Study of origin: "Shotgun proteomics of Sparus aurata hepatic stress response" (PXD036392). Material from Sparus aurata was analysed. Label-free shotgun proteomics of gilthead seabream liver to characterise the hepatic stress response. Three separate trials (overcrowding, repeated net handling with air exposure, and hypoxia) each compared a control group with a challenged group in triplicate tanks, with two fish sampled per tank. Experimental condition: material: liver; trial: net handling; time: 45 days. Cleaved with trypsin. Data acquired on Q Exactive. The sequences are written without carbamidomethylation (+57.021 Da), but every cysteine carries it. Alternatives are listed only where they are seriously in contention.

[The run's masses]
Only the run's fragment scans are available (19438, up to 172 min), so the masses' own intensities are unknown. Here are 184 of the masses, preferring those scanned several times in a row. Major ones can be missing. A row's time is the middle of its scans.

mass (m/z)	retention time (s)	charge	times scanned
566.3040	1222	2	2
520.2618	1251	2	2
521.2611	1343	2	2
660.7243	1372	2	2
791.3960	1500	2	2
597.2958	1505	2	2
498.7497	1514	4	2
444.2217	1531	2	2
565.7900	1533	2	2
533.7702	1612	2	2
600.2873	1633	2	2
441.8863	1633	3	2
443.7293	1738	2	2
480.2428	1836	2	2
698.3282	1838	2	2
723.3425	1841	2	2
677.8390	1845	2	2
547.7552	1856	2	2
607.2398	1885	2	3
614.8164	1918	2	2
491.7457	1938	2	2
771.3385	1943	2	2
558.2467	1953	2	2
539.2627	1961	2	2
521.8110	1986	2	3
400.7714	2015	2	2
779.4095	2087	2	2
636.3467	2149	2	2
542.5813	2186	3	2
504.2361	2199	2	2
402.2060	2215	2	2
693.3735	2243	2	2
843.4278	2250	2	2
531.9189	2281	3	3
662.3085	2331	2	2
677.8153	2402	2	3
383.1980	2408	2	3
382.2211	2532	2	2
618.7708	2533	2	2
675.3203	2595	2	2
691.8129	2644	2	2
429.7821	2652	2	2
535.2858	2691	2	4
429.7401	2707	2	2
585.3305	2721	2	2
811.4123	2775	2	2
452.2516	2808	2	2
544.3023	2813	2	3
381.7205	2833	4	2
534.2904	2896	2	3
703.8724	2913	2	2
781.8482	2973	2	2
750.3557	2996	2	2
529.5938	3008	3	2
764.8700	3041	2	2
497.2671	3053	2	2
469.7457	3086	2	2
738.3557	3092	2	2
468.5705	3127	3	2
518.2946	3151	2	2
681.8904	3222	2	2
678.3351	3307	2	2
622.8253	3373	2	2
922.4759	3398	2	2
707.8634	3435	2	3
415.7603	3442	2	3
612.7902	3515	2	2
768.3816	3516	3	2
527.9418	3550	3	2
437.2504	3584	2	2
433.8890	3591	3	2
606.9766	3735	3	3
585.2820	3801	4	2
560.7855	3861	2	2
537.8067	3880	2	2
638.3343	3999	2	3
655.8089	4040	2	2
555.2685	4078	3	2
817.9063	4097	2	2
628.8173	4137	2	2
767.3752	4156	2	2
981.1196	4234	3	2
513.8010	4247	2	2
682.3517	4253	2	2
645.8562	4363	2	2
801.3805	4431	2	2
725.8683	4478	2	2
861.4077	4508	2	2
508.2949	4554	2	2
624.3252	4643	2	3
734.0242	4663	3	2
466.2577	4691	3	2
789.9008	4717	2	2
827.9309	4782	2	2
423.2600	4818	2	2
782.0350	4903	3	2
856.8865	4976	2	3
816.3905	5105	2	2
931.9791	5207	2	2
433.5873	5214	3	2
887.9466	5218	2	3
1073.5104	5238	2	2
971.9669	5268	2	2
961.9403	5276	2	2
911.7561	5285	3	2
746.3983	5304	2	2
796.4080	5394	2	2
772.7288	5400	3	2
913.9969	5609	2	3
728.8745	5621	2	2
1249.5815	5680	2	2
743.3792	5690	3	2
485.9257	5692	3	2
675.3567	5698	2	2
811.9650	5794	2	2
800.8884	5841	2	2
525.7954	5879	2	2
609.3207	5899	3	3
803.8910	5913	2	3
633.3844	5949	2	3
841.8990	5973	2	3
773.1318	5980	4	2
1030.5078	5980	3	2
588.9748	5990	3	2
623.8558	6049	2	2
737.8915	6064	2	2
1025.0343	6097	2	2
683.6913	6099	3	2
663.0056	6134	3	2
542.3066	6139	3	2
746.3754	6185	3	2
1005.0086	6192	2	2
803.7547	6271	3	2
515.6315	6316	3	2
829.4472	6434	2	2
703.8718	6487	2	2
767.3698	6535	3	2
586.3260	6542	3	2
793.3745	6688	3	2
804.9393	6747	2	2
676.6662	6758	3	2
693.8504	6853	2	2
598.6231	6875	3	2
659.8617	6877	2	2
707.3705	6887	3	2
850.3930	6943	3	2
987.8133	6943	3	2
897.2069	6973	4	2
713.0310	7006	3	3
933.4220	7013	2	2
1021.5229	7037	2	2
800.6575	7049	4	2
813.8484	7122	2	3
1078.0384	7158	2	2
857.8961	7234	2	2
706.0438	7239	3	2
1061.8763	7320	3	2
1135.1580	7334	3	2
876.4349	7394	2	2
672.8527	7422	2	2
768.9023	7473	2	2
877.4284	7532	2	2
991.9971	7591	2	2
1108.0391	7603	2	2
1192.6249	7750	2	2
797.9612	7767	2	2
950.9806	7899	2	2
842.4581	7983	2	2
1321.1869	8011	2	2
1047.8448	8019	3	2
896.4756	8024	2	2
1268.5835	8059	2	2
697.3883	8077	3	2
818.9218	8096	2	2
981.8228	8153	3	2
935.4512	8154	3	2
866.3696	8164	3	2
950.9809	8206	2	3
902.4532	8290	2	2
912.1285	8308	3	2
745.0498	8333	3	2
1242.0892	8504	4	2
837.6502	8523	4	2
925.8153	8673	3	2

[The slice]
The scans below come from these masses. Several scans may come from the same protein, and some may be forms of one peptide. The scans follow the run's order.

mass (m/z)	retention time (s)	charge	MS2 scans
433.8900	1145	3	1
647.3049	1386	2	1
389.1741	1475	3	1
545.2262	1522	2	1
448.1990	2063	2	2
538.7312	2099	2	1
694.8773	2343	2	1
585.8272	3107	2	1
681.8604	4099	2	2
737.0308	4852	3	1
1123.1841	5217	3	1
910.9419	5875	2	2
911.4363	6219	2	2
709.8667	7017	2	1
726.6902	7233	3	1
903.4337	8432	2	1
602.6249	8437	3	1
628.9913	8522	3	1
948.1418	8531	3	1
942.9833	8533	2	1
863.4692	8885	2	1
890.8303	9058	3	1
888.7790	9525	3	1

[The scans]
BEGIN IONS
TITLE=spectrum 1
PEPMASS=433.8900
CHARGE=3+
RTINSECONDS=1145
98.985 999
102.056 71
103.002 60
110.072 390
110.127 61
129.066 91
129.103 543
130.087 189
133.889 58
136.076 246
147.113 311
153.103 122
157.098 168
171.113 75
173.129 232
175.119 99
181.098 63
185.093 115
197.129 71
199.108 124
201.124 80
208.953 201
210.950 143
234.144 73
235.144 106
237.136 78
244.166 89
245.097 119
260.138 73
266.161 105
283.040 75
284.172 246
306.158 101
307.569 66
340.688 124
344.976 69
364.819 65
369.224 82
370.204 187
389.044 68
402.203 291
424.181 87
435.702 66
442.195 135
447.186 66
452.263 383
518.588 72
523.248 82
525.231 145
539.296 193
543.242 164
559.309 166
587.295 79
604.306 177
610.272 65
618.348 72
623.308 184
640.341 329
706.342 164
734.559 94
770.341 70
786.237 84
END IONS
Best candidate: TPSSSTVTSPAHK
Chance of being right: 99%
Runners-up: -
Protein: Transmembrane protein 214 (TMEM214, A0A671U0S2)
Ion assignments: 110.072 = imm(H); 129.103 = y1-H2O; 130.087 = y1-NH3; 147.113 = y1; 171.113 = a2; 181.098 = b2-H2O; 199.108 = b2; 266.161 = y2-H2O; 284.172 = y2; 306.158 = int. PAH; 442.195 = b5-H2O; 452.263 = y4; 539.296 = y5; 543.242 = b6-H2O; 640.341 = y6

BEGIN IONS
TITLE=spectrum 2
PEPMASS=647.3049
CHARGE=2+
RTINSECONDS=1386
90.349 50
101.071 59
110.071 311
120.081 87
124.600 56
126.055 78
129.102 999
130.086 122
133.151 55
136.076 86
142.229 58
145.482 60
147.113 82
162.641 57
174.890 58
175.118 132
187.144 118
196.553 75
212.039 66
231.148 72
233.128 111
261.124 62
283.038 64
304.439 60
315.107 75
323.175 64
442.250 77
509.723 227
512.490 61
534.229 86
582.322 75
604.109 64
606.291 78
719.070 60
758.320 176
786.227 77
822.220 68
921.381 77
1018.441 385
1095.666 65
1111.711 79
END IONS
Best candidate: KFPYCDGAHAK
Chance of being right: 90%
Runners-up: -
Protein: Zgc:110843 (CISD1, A0A671YGE4)
Ion assignments: 110.071 = imm(H); 120.081 = imm(F); 129.102 = y1-H2O; 130.086 = y1-NH3; 136.076 = imm(Y); 147.113 = y1; 509.723 = y9++; 758.320 = y7; 921.381 = y8; 1018.441 = y9

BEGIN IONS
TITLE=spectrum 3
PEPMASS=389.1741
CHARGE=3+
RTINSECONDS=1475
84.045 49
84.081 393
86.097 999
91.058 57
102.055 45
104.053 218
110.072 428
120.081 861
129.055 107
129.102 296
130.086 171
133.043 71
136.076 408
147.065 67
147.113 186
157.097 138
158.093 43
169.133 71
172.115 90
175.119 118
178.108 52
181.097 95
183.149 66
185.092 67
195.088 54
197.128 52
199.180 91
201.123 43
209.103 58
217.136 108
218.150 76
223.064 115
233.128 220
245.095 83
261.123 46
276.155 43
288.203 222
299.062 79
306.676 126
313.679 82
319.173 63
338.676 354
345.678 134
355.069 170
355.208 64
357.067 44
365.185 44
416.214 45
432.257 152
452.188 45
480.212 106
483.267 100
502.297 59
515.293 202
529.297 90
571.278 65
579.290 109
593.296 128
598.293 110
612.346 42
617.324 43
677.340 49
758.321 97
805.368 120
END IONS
Best candidate: FPYCDGAHAK
Chance of being right: 99%
Runners-up: -
Protein: Zgc:110843 (CISD1, A0A671YGE4)
Ion assignments: 84.081 = imm(K-NH3); 110.072 = imm(H); 120.081 = imm(F); 129.102 = y1-H2O; 130.086 = y1-NH3; 133.043 = imm(C(cam)); 136.076 = imm(Y); 147.113 = y1; 178.108 = y3++; 201.123 = y2-NH3; 217.136 = a2; 218.150 = y2; 355.208 = y3; 452.188 = y8-H2O++; 483.267 = y5; 598.293 = y6; 758.321 = y7

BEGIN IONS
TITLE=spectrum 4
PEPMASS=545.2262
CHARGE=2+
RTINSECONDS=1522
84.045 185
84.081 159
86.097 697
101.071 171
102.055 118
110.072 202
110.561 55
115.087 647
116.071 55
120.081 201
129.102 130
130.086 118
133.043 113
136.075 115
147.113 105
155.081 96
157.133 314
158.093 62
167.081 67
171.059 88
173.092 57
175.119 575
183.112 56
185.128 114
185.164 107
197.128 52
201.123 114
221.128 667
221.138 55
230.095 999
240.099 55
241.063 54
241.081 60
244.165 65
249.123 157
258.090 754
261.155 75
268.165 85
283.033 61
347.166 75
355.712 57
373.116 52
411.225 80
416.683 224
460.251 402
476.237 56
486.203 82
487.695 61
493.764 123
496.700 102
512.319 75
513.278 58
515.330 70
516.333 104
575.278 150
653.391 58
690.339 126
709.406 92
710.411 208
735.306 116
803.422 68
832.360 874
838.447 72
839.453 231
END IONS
Best candidate: PCPCDIGDR
Chance of being right: 99%
Runners-up: -
Protein: Carboxymethylenebutenolidase homolog (CMBL, A0A671XEN8)
Ion assignments: 86.097 = imm(L/I); 133.043 = imm(C(cam)); 158.093 = y1-NH3; 175.119 = y1; 230.095 = a2; 258.090 = b2; 347.166 = y3; 373.116 = int. PCD; 416.683 = y7++; 460.251 = y4; 486.203 = int. PCDI; 487.695 = y8-H2O++; 496.700 = y8++; 575.278 = y5; 735.306 = y6; 832.360 = y7

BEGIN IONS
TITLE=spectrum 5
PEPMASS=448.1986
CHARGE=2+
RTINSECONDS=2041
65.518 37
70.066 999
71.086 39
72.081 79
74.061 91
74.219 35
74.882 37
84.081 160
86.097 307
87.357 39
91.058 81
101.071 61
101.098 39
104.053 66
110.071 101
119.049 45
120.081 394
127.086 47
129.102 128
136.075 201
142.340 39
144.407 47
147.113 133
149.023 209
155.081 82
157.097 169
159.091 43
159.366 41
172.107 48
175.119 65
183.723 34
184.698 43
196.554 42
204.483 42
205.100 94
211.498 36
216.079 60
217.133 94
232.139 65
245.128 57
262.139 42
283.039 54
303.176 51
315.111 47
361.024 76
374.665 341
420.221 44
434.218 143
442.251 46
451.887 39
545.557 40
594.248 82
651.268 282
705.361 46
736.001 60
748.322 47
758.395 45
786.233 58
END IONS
Best candidate: FPGCMAGR
Chance of being right: 99%
Runners-up: -
Protein: phosphoenolpyruvate carboxykinase (GTP) (LOC115570473, A0A671VLK4)
Ion assignments: 70.066 = imm(P); 104.053 = imm(M); 120.081 = imm(F); 127.086 = int. PG-CO; 155.081 = int. PG; 175.119 = y1; 217.133 = a2; 232.139 = y2; 245.128 = b2; 303.176 = y3; 315.111 = int. PGC; 374.665 = y7++; 434.218 = y4; 594.248 = y5; 651.268 = y6; 748.322 = y7

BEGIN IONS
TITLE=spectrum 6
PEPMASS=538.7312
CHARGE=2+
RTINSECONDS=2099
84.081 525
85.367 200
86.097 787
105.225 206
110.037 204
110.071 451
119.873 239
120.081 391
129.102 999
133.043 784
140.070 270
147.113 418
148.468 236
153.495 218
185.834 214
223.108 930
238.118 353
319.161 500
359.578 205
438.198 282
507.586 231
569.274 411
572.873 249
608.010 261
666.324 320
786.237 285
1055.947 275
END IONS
Best candidate: SYCPYCVK
Chance of being right: 90%
Runners-up: -
Protein: thioredoxin-disulfide reductase (NADPH) (TXNRD3, A0A671UZH0)
Ion assignments: 84.081 = imm(K-NH3); 129.102 = y1-H2O; 133.043 = imm(C(cam)); 147.113 = y1; 223.108 = a2; 569.274 = y4; 666.324 = y5

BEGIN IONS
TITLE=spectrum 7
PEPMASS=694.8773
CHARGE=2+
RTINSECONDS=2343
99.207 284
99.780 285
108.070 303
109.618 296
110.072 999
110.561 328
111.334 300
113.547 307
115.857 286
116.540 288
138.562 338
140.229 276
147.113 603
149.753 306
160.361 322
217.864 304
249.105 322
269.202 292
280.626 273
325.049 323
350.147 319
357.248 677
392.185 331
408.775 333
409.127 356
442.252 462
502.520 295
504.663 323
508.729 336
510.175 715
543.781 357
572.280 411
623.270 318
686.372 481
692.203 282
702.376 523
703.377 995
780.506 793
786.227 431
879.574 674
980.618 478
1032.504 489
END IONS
Best candidate: CQ[Ammonia-loss]HTVGRPLPLK
Chance of being right: 40%
Runners-up: -
Protein: phosphoenolpyruvate carboxykinase (GTP) (LOC115570473, A0A671VLK4), if the peptide is right
Ion assignments: 110.072 = imm(H); 147.113 = y1; 350.147 = int. Q[Ammonia-loss]HT; 357.248 = y3; 409.127 = b3; 510.175 = b4; 780.506 = y7; 879.574 = y8; 980.618 = y9; 1032.504 = b9

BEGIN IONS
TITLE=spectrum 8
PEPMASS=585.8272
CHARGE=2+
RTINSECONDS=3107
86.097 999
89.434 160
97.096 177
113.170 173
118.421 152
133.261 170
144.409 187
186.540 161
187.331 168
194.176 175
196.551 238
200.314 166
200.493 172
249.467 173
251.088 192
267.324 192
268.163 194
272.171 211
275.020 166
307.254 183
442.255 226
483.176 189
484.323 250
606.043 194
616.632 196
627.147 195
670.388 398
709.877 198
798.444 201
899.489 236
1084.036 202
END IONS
Best candidate: ASLTQGEVLPR
Chance of being right: 90%
Runners-up: -
Protein: Mitochondrial coenzyme A transporter SLC25A42 (SLC25A42, A0A671WVV8)
Ion assignments: 86.097 = imm(L/I); 272.171 = y2; 484.323 = y4; 670.388 = y6; 798.444 = y7; 899.489 = b9

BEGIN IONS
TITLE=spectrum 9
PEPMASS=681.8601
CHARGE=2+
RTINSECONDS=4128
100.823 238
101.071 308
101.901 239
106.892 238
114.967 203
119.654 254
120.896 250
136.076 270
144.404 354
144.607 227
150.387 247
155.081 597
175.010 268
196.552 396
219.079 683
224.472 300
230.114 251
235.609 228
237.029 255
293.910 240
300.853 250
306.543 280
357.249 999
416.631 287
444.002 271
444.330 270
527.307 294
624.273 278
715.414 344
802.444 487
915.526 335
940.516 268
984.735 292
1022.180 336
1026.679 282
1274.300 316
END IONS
Best candidate: M[Oxidation]ATQLSGAVMPIK
Chance of being right: 90%
Runners-up: -
Protein: 60S ribosomal protein L13 (RPL13, A0A671XSV9)
Ion assignments: 101.071 = imm(Q); 155.081 = b2-CH4SO; 219.079 = b2; 357.249 = y3; 715.414 = y7; 802.444 = y8; 915.526 = y9

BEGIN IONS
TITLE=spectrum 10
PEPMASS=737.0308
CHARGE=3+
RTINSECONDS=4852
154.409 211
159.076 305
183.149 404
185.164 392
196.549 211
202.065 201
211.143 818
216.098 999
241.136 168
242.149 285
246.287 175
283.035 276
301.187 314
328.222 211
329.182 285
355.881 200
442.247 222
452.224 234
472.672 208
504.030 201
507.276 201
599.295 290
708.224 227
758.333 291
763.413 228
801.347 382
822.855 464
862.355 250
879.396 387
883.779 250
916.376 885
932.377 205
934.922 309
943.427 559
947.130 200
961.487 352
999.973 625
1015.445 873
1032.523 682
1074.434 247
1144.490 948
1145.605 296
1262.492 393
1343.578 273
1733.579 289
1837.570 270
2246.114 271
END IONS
Best candidate: LPLQLEDAVRPDGEGEEEGR
Chance of being right: 90%
Runners-up: -
Protein: Aspartate--tRNA ligase, cytoplasmic (DARS1, A0A671XKG4)
Ion assignments: 183.149 = a2; 211.143 = b2; 758.333 = y14++; 822.855 = y15++; 862.355 = y8; 879.396 = y16++; 934.922 = y17-NH3++; 943.427 = y17++; 999.973 = y18++; 1074.434 = y10
Likely also present: SAGLEVDSDFGGYR, 2+, precursor 736.84. Ions: 159.076 = b2; 216.098 = b3; 329.182 = b4; 452.224 = y4; 599.295 = y5; 801.347 = y7; 916.376 = y8; 1015.445 = y9; 1144.490 = y10

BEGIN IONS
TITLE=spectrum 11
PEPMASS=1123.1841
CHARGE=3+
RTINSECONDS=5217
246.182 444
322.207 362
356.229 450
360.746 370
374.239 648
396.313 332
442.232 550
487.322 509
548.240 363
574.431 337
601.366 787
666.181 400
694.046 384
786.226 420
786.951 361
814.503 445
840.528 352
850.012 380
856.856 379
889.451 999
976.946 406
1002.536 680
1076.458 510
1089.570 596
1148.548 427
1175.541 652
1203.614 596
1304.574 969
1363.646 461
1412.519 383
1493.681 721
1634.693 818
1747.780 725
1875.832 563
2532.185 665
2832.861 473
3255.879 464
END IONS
Best candidate: VTNEEMRDTVESQDLQECNSLCQNLQVK
Chance of being right: 90%
Runners-up: -
Protein: Transmembrane protein 214 (TMEM214, A0A671U0S2)
Ion assignments: 246.182 = y2; 356.229 = y3-H2O; 374.239 = y3; 487.322 = y4; 601.366 = y5; 889.451 = y7; 1002.536 = y8; 1076.458 = b9; 1089.570 = y9; 1175.541 = b10; 1203.614 = y10; 1304.574 = b11; 1363.646 = y11; 1634.693 = b14; 1747.780 = b15; 1875.832 = b16

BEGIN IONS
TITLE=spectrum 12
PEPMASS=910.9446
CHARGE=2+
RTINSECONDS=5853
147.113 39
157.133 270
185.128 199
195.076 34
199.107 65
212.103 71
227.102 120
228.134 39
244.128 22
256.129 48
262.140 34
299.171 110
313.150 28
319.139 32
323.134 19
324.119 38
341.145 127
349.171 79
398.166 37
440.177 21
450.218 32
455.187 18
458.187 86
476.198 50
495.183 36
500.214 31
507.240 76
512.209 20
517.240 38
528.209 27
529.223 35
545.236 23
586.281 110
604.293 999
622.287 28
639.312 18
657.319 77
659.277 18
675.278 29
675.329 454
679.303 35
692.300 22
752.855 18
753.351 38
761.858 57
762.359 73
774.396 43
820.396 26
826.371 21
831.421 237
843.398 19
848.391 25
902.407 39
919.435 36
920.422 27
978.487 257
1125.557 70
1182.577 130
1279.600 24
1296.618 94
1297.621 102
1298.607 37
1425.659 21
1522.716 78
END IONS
Best candidate: AINPENGFFGVAPGTSDK
Chance of being right: 99%
Runners-up: -
Protein: phosphoenolpyruvate carboxykinase (GTP) (LOC115570473, A0A671VLK4)
Ion assignments: 147.113 = y1; 157.133 = a2; 185.128 = b2; 199.107 = int. PE-CO; 212.103 = int. NP; 227.102 = int. PE; 228.134 = int. IN; 244.128 = y2-H2O; 256.129 = int. PGT; 262.140 = y2; 299.171 = b3; 319.139 = int. NGF; 323.134 = int. NPE-H2O; 341.145 = int. NPE; 349.171 = y3; 398.166 = int. PENG; 450.218 = y4; 455.187 = int. NPEN; 458.187 = int. PGTSD; 507.240 = y5; 545.236 = int. PENGF; 586.281 = y6-H2O; 604.293 = y6; 622.287 = b6-NH3; 639.312 = b6; 657.319 = y7-H2O; 675.329 = y7; 679.303 = b7-NH3; 692.300 = int. PENGFF; 752.855 = y15-H2O++; 753.351 = y15-NH3++; 761.858 = y15++; 762.359 = y15++ isotope; 774.396 = y8; 826.371 = b8-NH3; 831.421 = y9; 843.398 = b8; 978.487 = y10; 1125.557 = y11; 1182.577 = y12; 1279.600 = y13-NH3; 1296.618 = y13; 1297.621 = b13-NH3; 1425.659 = y14; 1522.716 = y15

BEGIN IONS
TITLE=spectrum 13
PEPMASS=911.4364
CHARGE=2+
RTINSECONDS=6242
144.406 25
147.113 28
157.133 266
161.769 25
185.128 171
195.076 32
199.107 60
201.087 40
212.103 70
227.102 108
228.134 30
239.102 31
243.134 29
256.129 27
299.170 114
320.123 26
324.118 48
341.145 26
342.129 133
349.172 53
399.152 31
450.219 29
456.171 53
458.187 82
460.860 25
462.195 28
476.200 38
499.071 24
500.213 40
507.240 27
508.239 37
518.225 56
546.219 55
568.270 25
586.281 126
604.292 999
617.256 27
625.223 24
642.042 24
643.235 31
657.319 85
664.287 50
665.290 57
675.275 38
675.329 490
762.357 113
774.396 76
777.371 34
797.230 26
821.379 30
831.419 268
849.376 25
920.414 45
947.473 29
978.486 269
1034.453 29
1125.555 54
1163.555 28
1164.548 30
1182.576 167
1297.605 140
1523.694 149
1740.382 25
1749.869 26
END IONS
Relative to scan 12, this peptide measures about 0.98 Da heavier. Recurring here: that scan's y5, y6, y7, y8, y9, y10, y11 and y12. Shifted by that mass, divided by the ion's charge: scan 12's y13 to 1297.605, y15 to 1523.694, y15++ to 762.357.
Best candidate: AINPEN[Deamidated]GFFGVAPGTSDK
Chance of being right: 99%
Runners-up: -
Protein: phosphoenolpyruvate carboxykinase (GTP) (LOC115570473, A0A671VLK4)
Ion assignments: 147.113 = y1; 157.133 = a2; 185.128 = b2; 199.107 = int. PE-CO; 212.103 = int. NP; 227.102 = int. PE; 228.134 = int. IN; 256.129 = int. PGT; 299.170 = b3; 320.123 = int. N[Deamidated]GF; 324.118 = int. PEN[Deamidated]-H2O; 341.145 = int. NPE; 342.129 = int. PEN[Deamidated]; 349.172 = y3; 399.152 = int. PEN[Deamidated]G; 450.219 = y4; 456.171 = int. NPEN[Deamidated]; 458.187 = int. PGTSD; 507.240 = y5; 508.239 = b5-NH3; 546.219 = int. PEN[Deamidated]GF; 586.281 = y6-H2O; 604.292 = y6; 657.319 = y7-H2O; 675.329 = y7; 762.357 = y15++; 774.396 = y8; 831.419 = y9; 978.486 = y10; 1125.555 = y11; 1182.576 = y12; 1297.605 = y13; 1523.694 = y15

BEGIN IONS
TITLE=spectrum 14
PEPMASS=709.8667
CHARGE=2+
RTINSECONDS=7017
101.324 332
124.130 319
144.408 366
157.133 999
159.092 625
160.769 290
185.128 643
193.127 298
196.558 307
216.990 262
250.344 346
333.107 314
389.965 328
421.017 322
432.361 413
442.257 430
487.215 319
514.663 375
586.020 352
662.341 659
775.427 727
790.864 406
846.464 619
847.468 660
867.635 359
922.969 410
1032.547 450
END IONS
Best candidate: AISDWAITSLEGR
Chance of being right: 90%
Runners-up: -
Protein: BOS complex subunit NCLN (NCLN, A0A671YQ74)
Ion assignments: 157.133 = a2; 159.092 = imm(W); 185.128 = b2; 662.341 = y6; 775.427 = y7; 846.464 = y8; 847.468 = y8 isotope; 1032.547 = y9

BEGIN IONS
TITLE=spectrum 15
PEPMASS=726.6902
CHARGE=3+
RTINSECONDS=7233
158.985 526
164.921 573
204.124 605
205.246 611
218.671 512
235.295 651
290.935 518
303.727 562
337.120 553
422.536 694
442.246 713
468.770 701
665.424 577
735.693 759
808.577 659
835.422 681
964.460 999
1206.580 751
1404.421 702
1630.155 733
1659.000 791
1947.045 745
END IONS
Best candidate: VREFTMAEIEHFVDPTEK
Chance of being right: 60%
Runners-up: -
Protein: Glycine--tRNA ligase (GARS1, A0A671WEN4), if the peptide is right
Ion assignments: 835.422 = b7; 964.460 = b8; 1206.580 = b10

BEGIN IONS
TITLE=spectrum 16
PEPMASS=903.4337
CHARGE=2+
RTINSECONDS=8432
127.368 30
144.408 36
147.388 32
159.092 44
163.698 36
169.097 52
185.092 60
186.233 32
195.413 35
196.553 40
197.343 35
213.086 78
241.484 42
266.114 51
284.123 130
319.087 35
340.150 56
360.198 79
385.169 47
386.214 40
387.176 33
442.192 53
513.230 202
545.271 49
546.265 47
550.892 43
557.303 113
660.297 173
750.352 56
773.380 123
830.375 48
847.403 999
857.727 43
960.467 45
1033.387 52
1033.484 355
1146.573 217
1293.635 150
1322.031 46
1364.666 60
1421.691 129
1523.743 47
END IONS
Best candidate: DPATGAFLWPGFGENAR
Chance of being right: 99%
Runners-up: -
Protein: phosphoenolpyruvate carboxykinase (GTP) (LOC115570473, A0A671VLK4)
Ion assignments: 159.092 = imm(W); 169.097 = int. PA; 185.092 = a2; 213.086 = b2; 266.114 = b3-H2O; 284.123 = b3; 360.198 = y3; 385.169 = b4; 442.192 = b5; 513.230 = b6; 545.271 = int. PATGAF; 546.265 = y5; 660.297 = b7; 750.352 = y7; 773.380 = b8; 830.375 = y8-NH3; 847.403 = y8; 1033.484 = y9; 1146.573 = y10; 1293.635 = y11; 1364.666 = y12; 1421.691 = y13

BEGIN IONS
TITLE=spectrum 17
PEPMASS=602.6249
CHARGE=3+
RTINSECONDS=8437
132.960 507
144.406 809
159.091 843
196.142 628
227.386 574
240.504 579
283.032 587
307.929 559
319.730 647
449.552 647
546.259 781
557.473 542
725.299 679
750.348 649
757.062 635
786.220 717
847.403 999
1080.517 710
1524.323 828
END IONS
The same neutral mass as scan 16, at another charge and at about the same time. Recurring here: that scan's y5, y7 and y8.
Best candidate: DPATGAFLWPGFGENAR
Chance of being right: 60%
Runners-up: -
Protein: phosphoenolpyruvate carboxykinase (GTP) (LOC115570473, A0A671VLK4), if the peptide is right
Ion assignments: 159.091 = imm(W); 546.259 = y5; 750.348 = y7; 847.403 = y8

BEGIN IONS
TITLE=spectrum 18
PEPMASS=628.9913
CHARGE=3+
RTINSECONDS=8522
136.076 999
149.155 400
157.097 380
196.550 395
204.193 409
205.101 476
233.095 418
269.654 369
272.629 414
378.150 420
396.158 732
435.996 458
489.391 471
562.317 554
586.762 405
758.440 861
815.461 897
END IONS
Best candidate: TMYVIPFSMGPVGSALSK
Chance of being right: 90%
Runners-up: -
Protein: phosphoenolpyruvate carboxykinase (GTP) (LOC115570473, A0A671VLK4)
Ion assignments: 136.076 = imm(Y); 157.097 = int. VG; 205.101 = a2; 233.095 = b2; 378.150 = b3-H2O; 396.158 = b3; 562.317 = y6; 758.440 = y8; 815.461 = y9

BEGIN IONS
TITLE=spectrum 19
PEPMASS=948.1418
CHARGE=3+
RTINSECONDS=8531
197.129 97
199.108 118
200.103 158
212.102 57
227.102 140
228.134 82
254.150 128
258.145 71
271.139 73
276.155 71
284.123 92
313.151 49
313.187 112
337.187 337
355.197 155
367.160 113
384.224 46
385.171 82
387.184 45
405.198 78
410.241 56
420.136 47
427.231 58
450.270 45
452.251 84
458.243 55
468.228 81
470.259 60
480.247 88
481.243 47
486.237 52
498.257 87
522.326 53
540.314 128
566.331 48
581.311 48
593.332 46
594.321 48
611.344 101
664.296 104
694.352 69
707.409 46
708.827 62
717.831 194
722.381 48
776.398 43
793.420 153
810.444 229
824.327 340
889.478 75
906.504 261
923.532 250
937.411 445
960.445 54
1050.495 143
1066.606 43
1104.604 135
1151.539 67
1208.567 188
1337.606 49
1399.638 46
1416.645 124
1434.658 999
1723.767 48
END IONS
Best candidate: unknown

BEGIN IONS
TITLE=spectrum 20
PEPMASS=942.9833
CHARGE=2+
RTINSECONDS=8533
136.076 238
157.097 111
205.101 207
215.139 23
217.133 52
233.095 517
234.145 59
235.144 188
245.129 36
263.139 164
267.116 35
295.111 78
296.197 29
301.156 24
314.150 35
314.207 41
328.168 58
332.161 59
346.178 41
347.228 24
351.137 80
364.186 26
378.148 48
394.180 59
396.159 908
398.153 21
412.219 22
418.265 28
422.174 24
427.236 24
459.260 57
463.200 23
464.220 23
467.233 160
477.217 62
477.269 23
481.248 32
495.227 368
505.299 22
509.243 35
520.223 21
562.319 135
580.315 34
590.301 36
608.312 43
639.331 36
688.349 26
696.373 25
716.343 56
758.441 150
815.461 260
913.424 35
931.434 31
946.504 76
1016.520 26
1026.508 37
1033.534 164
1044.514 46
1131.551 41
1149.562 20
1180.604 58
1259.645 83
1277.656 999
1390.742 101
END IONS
The same neutral mass as scan 18, in a different charge state and at about the same time. Recurring here: that scan's b2, b3, y6, y8 and y9.
Best candidate: TMYVIPFSMGPVGSALSK
Chance of being right: 99%
Runners-up: -
Protein: phosphoenolpyruvate carboxykinase (GTP) (LOC115570473, A0A671VLK4)
Ion assignments: 136.076 = imm(Y); 157.097 = int. VG; 205.101 = a2; 217.133 = int. PF-CO; 233.095 = b2; 234.145 = y2; 235.144 = int. YV-CO; 245.129 = int. PF; 263.139 = int. YV; 267.116 = int. MY-CO; 295.111 = int. MY; 314.150 = int. PFS-H2O; 332.161 = int. PFS; 347.228 = y3; 378.148 = b3-H2O; 394.180 = int. MYV; 396.159 = b3; 412.219 = int. PVGSA; 418.265 = y4; 463.200 = int. PFSM; 467.233 = a4; 477.217 = b4-H2O; 495.227 = b4; 505.299 = y5; 520.223 = int. PFSMG; 562.319 = y6; 580.315 = a5; 590.301 = b5-H2O; 608.312 = b5; 639.331 = y13++; 758.441 = y8; 815.461 = y9; 946.504 = y10; 1033.534 = y11; 1180.604 = y12; 1259.645 = y13-H2O; 1277.656 = y13; 1390.742 = y14

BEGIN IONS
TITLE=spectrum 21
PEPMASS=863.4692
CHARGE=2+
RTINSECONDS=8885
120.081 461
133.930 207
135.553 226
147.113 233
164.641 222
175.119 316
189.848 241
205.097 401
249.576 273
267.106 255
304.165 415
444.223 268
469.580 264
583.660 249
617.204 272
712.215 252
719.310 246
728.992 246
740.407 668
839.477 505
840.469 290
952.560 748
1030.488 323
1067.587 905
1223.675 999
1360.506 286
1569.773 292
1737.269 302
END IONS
Best candidate: FGVAQGVDIVFASFIR
Chance of being right: 99%
Runners-up: -
Protein: Pyruvate kinase (PKLR, A0A671X2A5)
Ion assignments: 120.081 = imm(F); 175.119 = y1; 205.097 = b2; 304.165 = b3; 740.407 = y6; 839.477 = y7; 952.560 = y8; 1067.587 = y9; 1223.675 = y11

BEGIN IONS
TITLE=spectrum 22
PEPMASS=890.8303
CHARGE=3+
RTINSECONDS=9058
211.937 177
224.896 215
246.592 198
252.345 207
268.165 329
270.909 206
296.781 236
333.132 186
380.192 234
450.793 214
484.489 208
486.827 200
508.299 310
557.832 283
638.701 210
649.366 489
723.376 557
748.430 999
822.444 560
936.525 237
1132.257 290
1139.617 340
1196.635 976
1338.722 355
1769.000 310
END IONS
Best candidate: EHLVVAVPVAVFAAAGGFLVGQYLSR
Chance of being right: 90%
Runners-up: -
Protein: Zgc:110843 (CISD1, A0A671YGE4)
Ion assignments: 268.165 = int. AVP; 380.192 = b3; 508.299 = b10++; 557.832 = b11++; 649.366 = b6; 723.376 = y6; 748.430 = b7; 822.444 = y7; 1139.617 = y10; 1196.635 = y11; 1338.722 = y13

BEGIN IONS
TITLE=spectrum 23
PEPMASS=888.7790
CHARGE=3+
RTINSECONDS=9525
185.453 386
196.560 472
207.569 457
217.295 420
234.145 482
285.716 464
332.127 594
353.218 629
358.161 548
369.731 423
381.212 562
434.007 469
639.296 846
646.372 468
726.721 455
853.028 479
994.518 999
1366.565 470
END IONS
Best candidate: [Gln->pyro-Glu]-QAVVEEMEAVFVQNLNYAADILSK
Chance of being right: 60%
Runners-up: -
Protein: Putative hydroxypyruvate isomerase (HYI, A0A671X8A8), if the peptide is right
Ion assignments: 234.145 = y2; 332.127 = int. MEA; 353.218 = a4; 358.161 = int. VEE; 381.212 = b4; 639.296 = b6; 646.372 = y6; 994.518 = y9

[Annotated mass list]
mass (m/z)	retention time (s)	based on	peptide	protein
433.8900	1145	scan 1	TPSSSTVTSPAHK	TMEM214
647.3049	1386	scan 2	KFPYCDGAHAK	CISD1
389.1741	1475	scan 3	FPYCDGAHAK	CISD1
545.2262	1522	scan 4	PCPCDIGDR	CMBL
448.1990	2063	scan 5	FPGCMAGR	phosphoenolpyruvate carboxykinase (GTP) (A0A671VLK4)
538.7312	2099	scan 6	SYCPYCVK	TXNRD3
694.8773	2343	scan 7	CQ[Ammonia-loss]HTVGRPLPLK (only a guess)	phosphoenolpyruvate carboxykinase (GTP) (A0A671VLK4), if the peptide is right
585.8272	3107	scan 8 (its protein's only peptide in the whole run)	ASLTQGEVLPR	SLC25A42 (rests on one peptide)
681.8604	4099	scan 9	M[Oxidation]ATQLSGAVMPIK	RPL13
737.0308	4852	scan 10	LPLQLEDAVRPDGEGEEEGR	DARS1
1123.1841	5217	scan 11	VTNEEMRDTVESQDLQECNSLCQNLQVK	TMEM214
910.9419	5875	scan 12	AINPENGFFGVAPGTSDK	phosphoenolpyruvate carboxykinase (GTP) (A0A671VLK4)
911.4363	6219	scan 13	AINPEN[Deamidated]GFFGVAPGTSDK	phosphoenolpyruvate carboxykinase (GTP) (A0A671VLK4)
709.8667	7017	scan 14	AISDWAITSLEGR	NCLN
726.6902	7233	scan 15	VREFTMAEIEHFVDPTEK (uncertain)	GARS1, if the peptide is right
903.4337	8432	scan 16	DPATGAFLWPGFGENAR	phosphoenolpyruvate carboxykinase (GTP) (A0A671VLK4)
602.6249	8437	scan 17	DPATGAFLWPGFGENAR (uncertain)	phosphoenolpyruvate carboxykinase (GTP) (A0A671VLK4), if the peptide is right
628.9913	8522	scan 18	TMYVIPFSMGPVGSALSK	phosphoenolpyruvate carboxykinase (GTP) (A0A671VLK4)
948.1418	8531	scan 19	no label	-
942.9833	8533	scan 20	TMYVIPFSMGPVGSALSK	phosphoenolpyruvate carboxykinase (GTP) (A0A671VLK4)
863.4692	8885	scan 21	FGVAQGVDIVFASFIR	PKLR
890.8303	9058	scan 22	EHLVVAVPVAVFAAAGGFLVGQYLSR	CISD1
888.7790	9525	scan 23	[Gln->pyro-Glu]-QAVVEEMEAVFVQNLNYAADILSK (uncertain)	HYI, if the peptide is right

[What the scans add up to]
- Scans 1 and 11: 2 peptides of Transmembrane protein 214 (TMEM214, A0A671U0S2). These scans cover residues 95-107 and 443-470 of its 685 residues.
- Scans 2, 3 and 22: 3 peptides of Zgc:110843 (CISD1, A0A671YGE4). These scans cover residues 21-46 and 88-98 of its 117 residues.
- Scans 5, 12, 13, 16, 18 and 20: 4 peptides of phosphoenolpyruvate carboxykinase (GTP) (LOC115570473, A0A671VLK4). These scans cover residues 142-167, 338-355 and 521-537 of its 627 residues. Scans 7 and 17 may belong here too.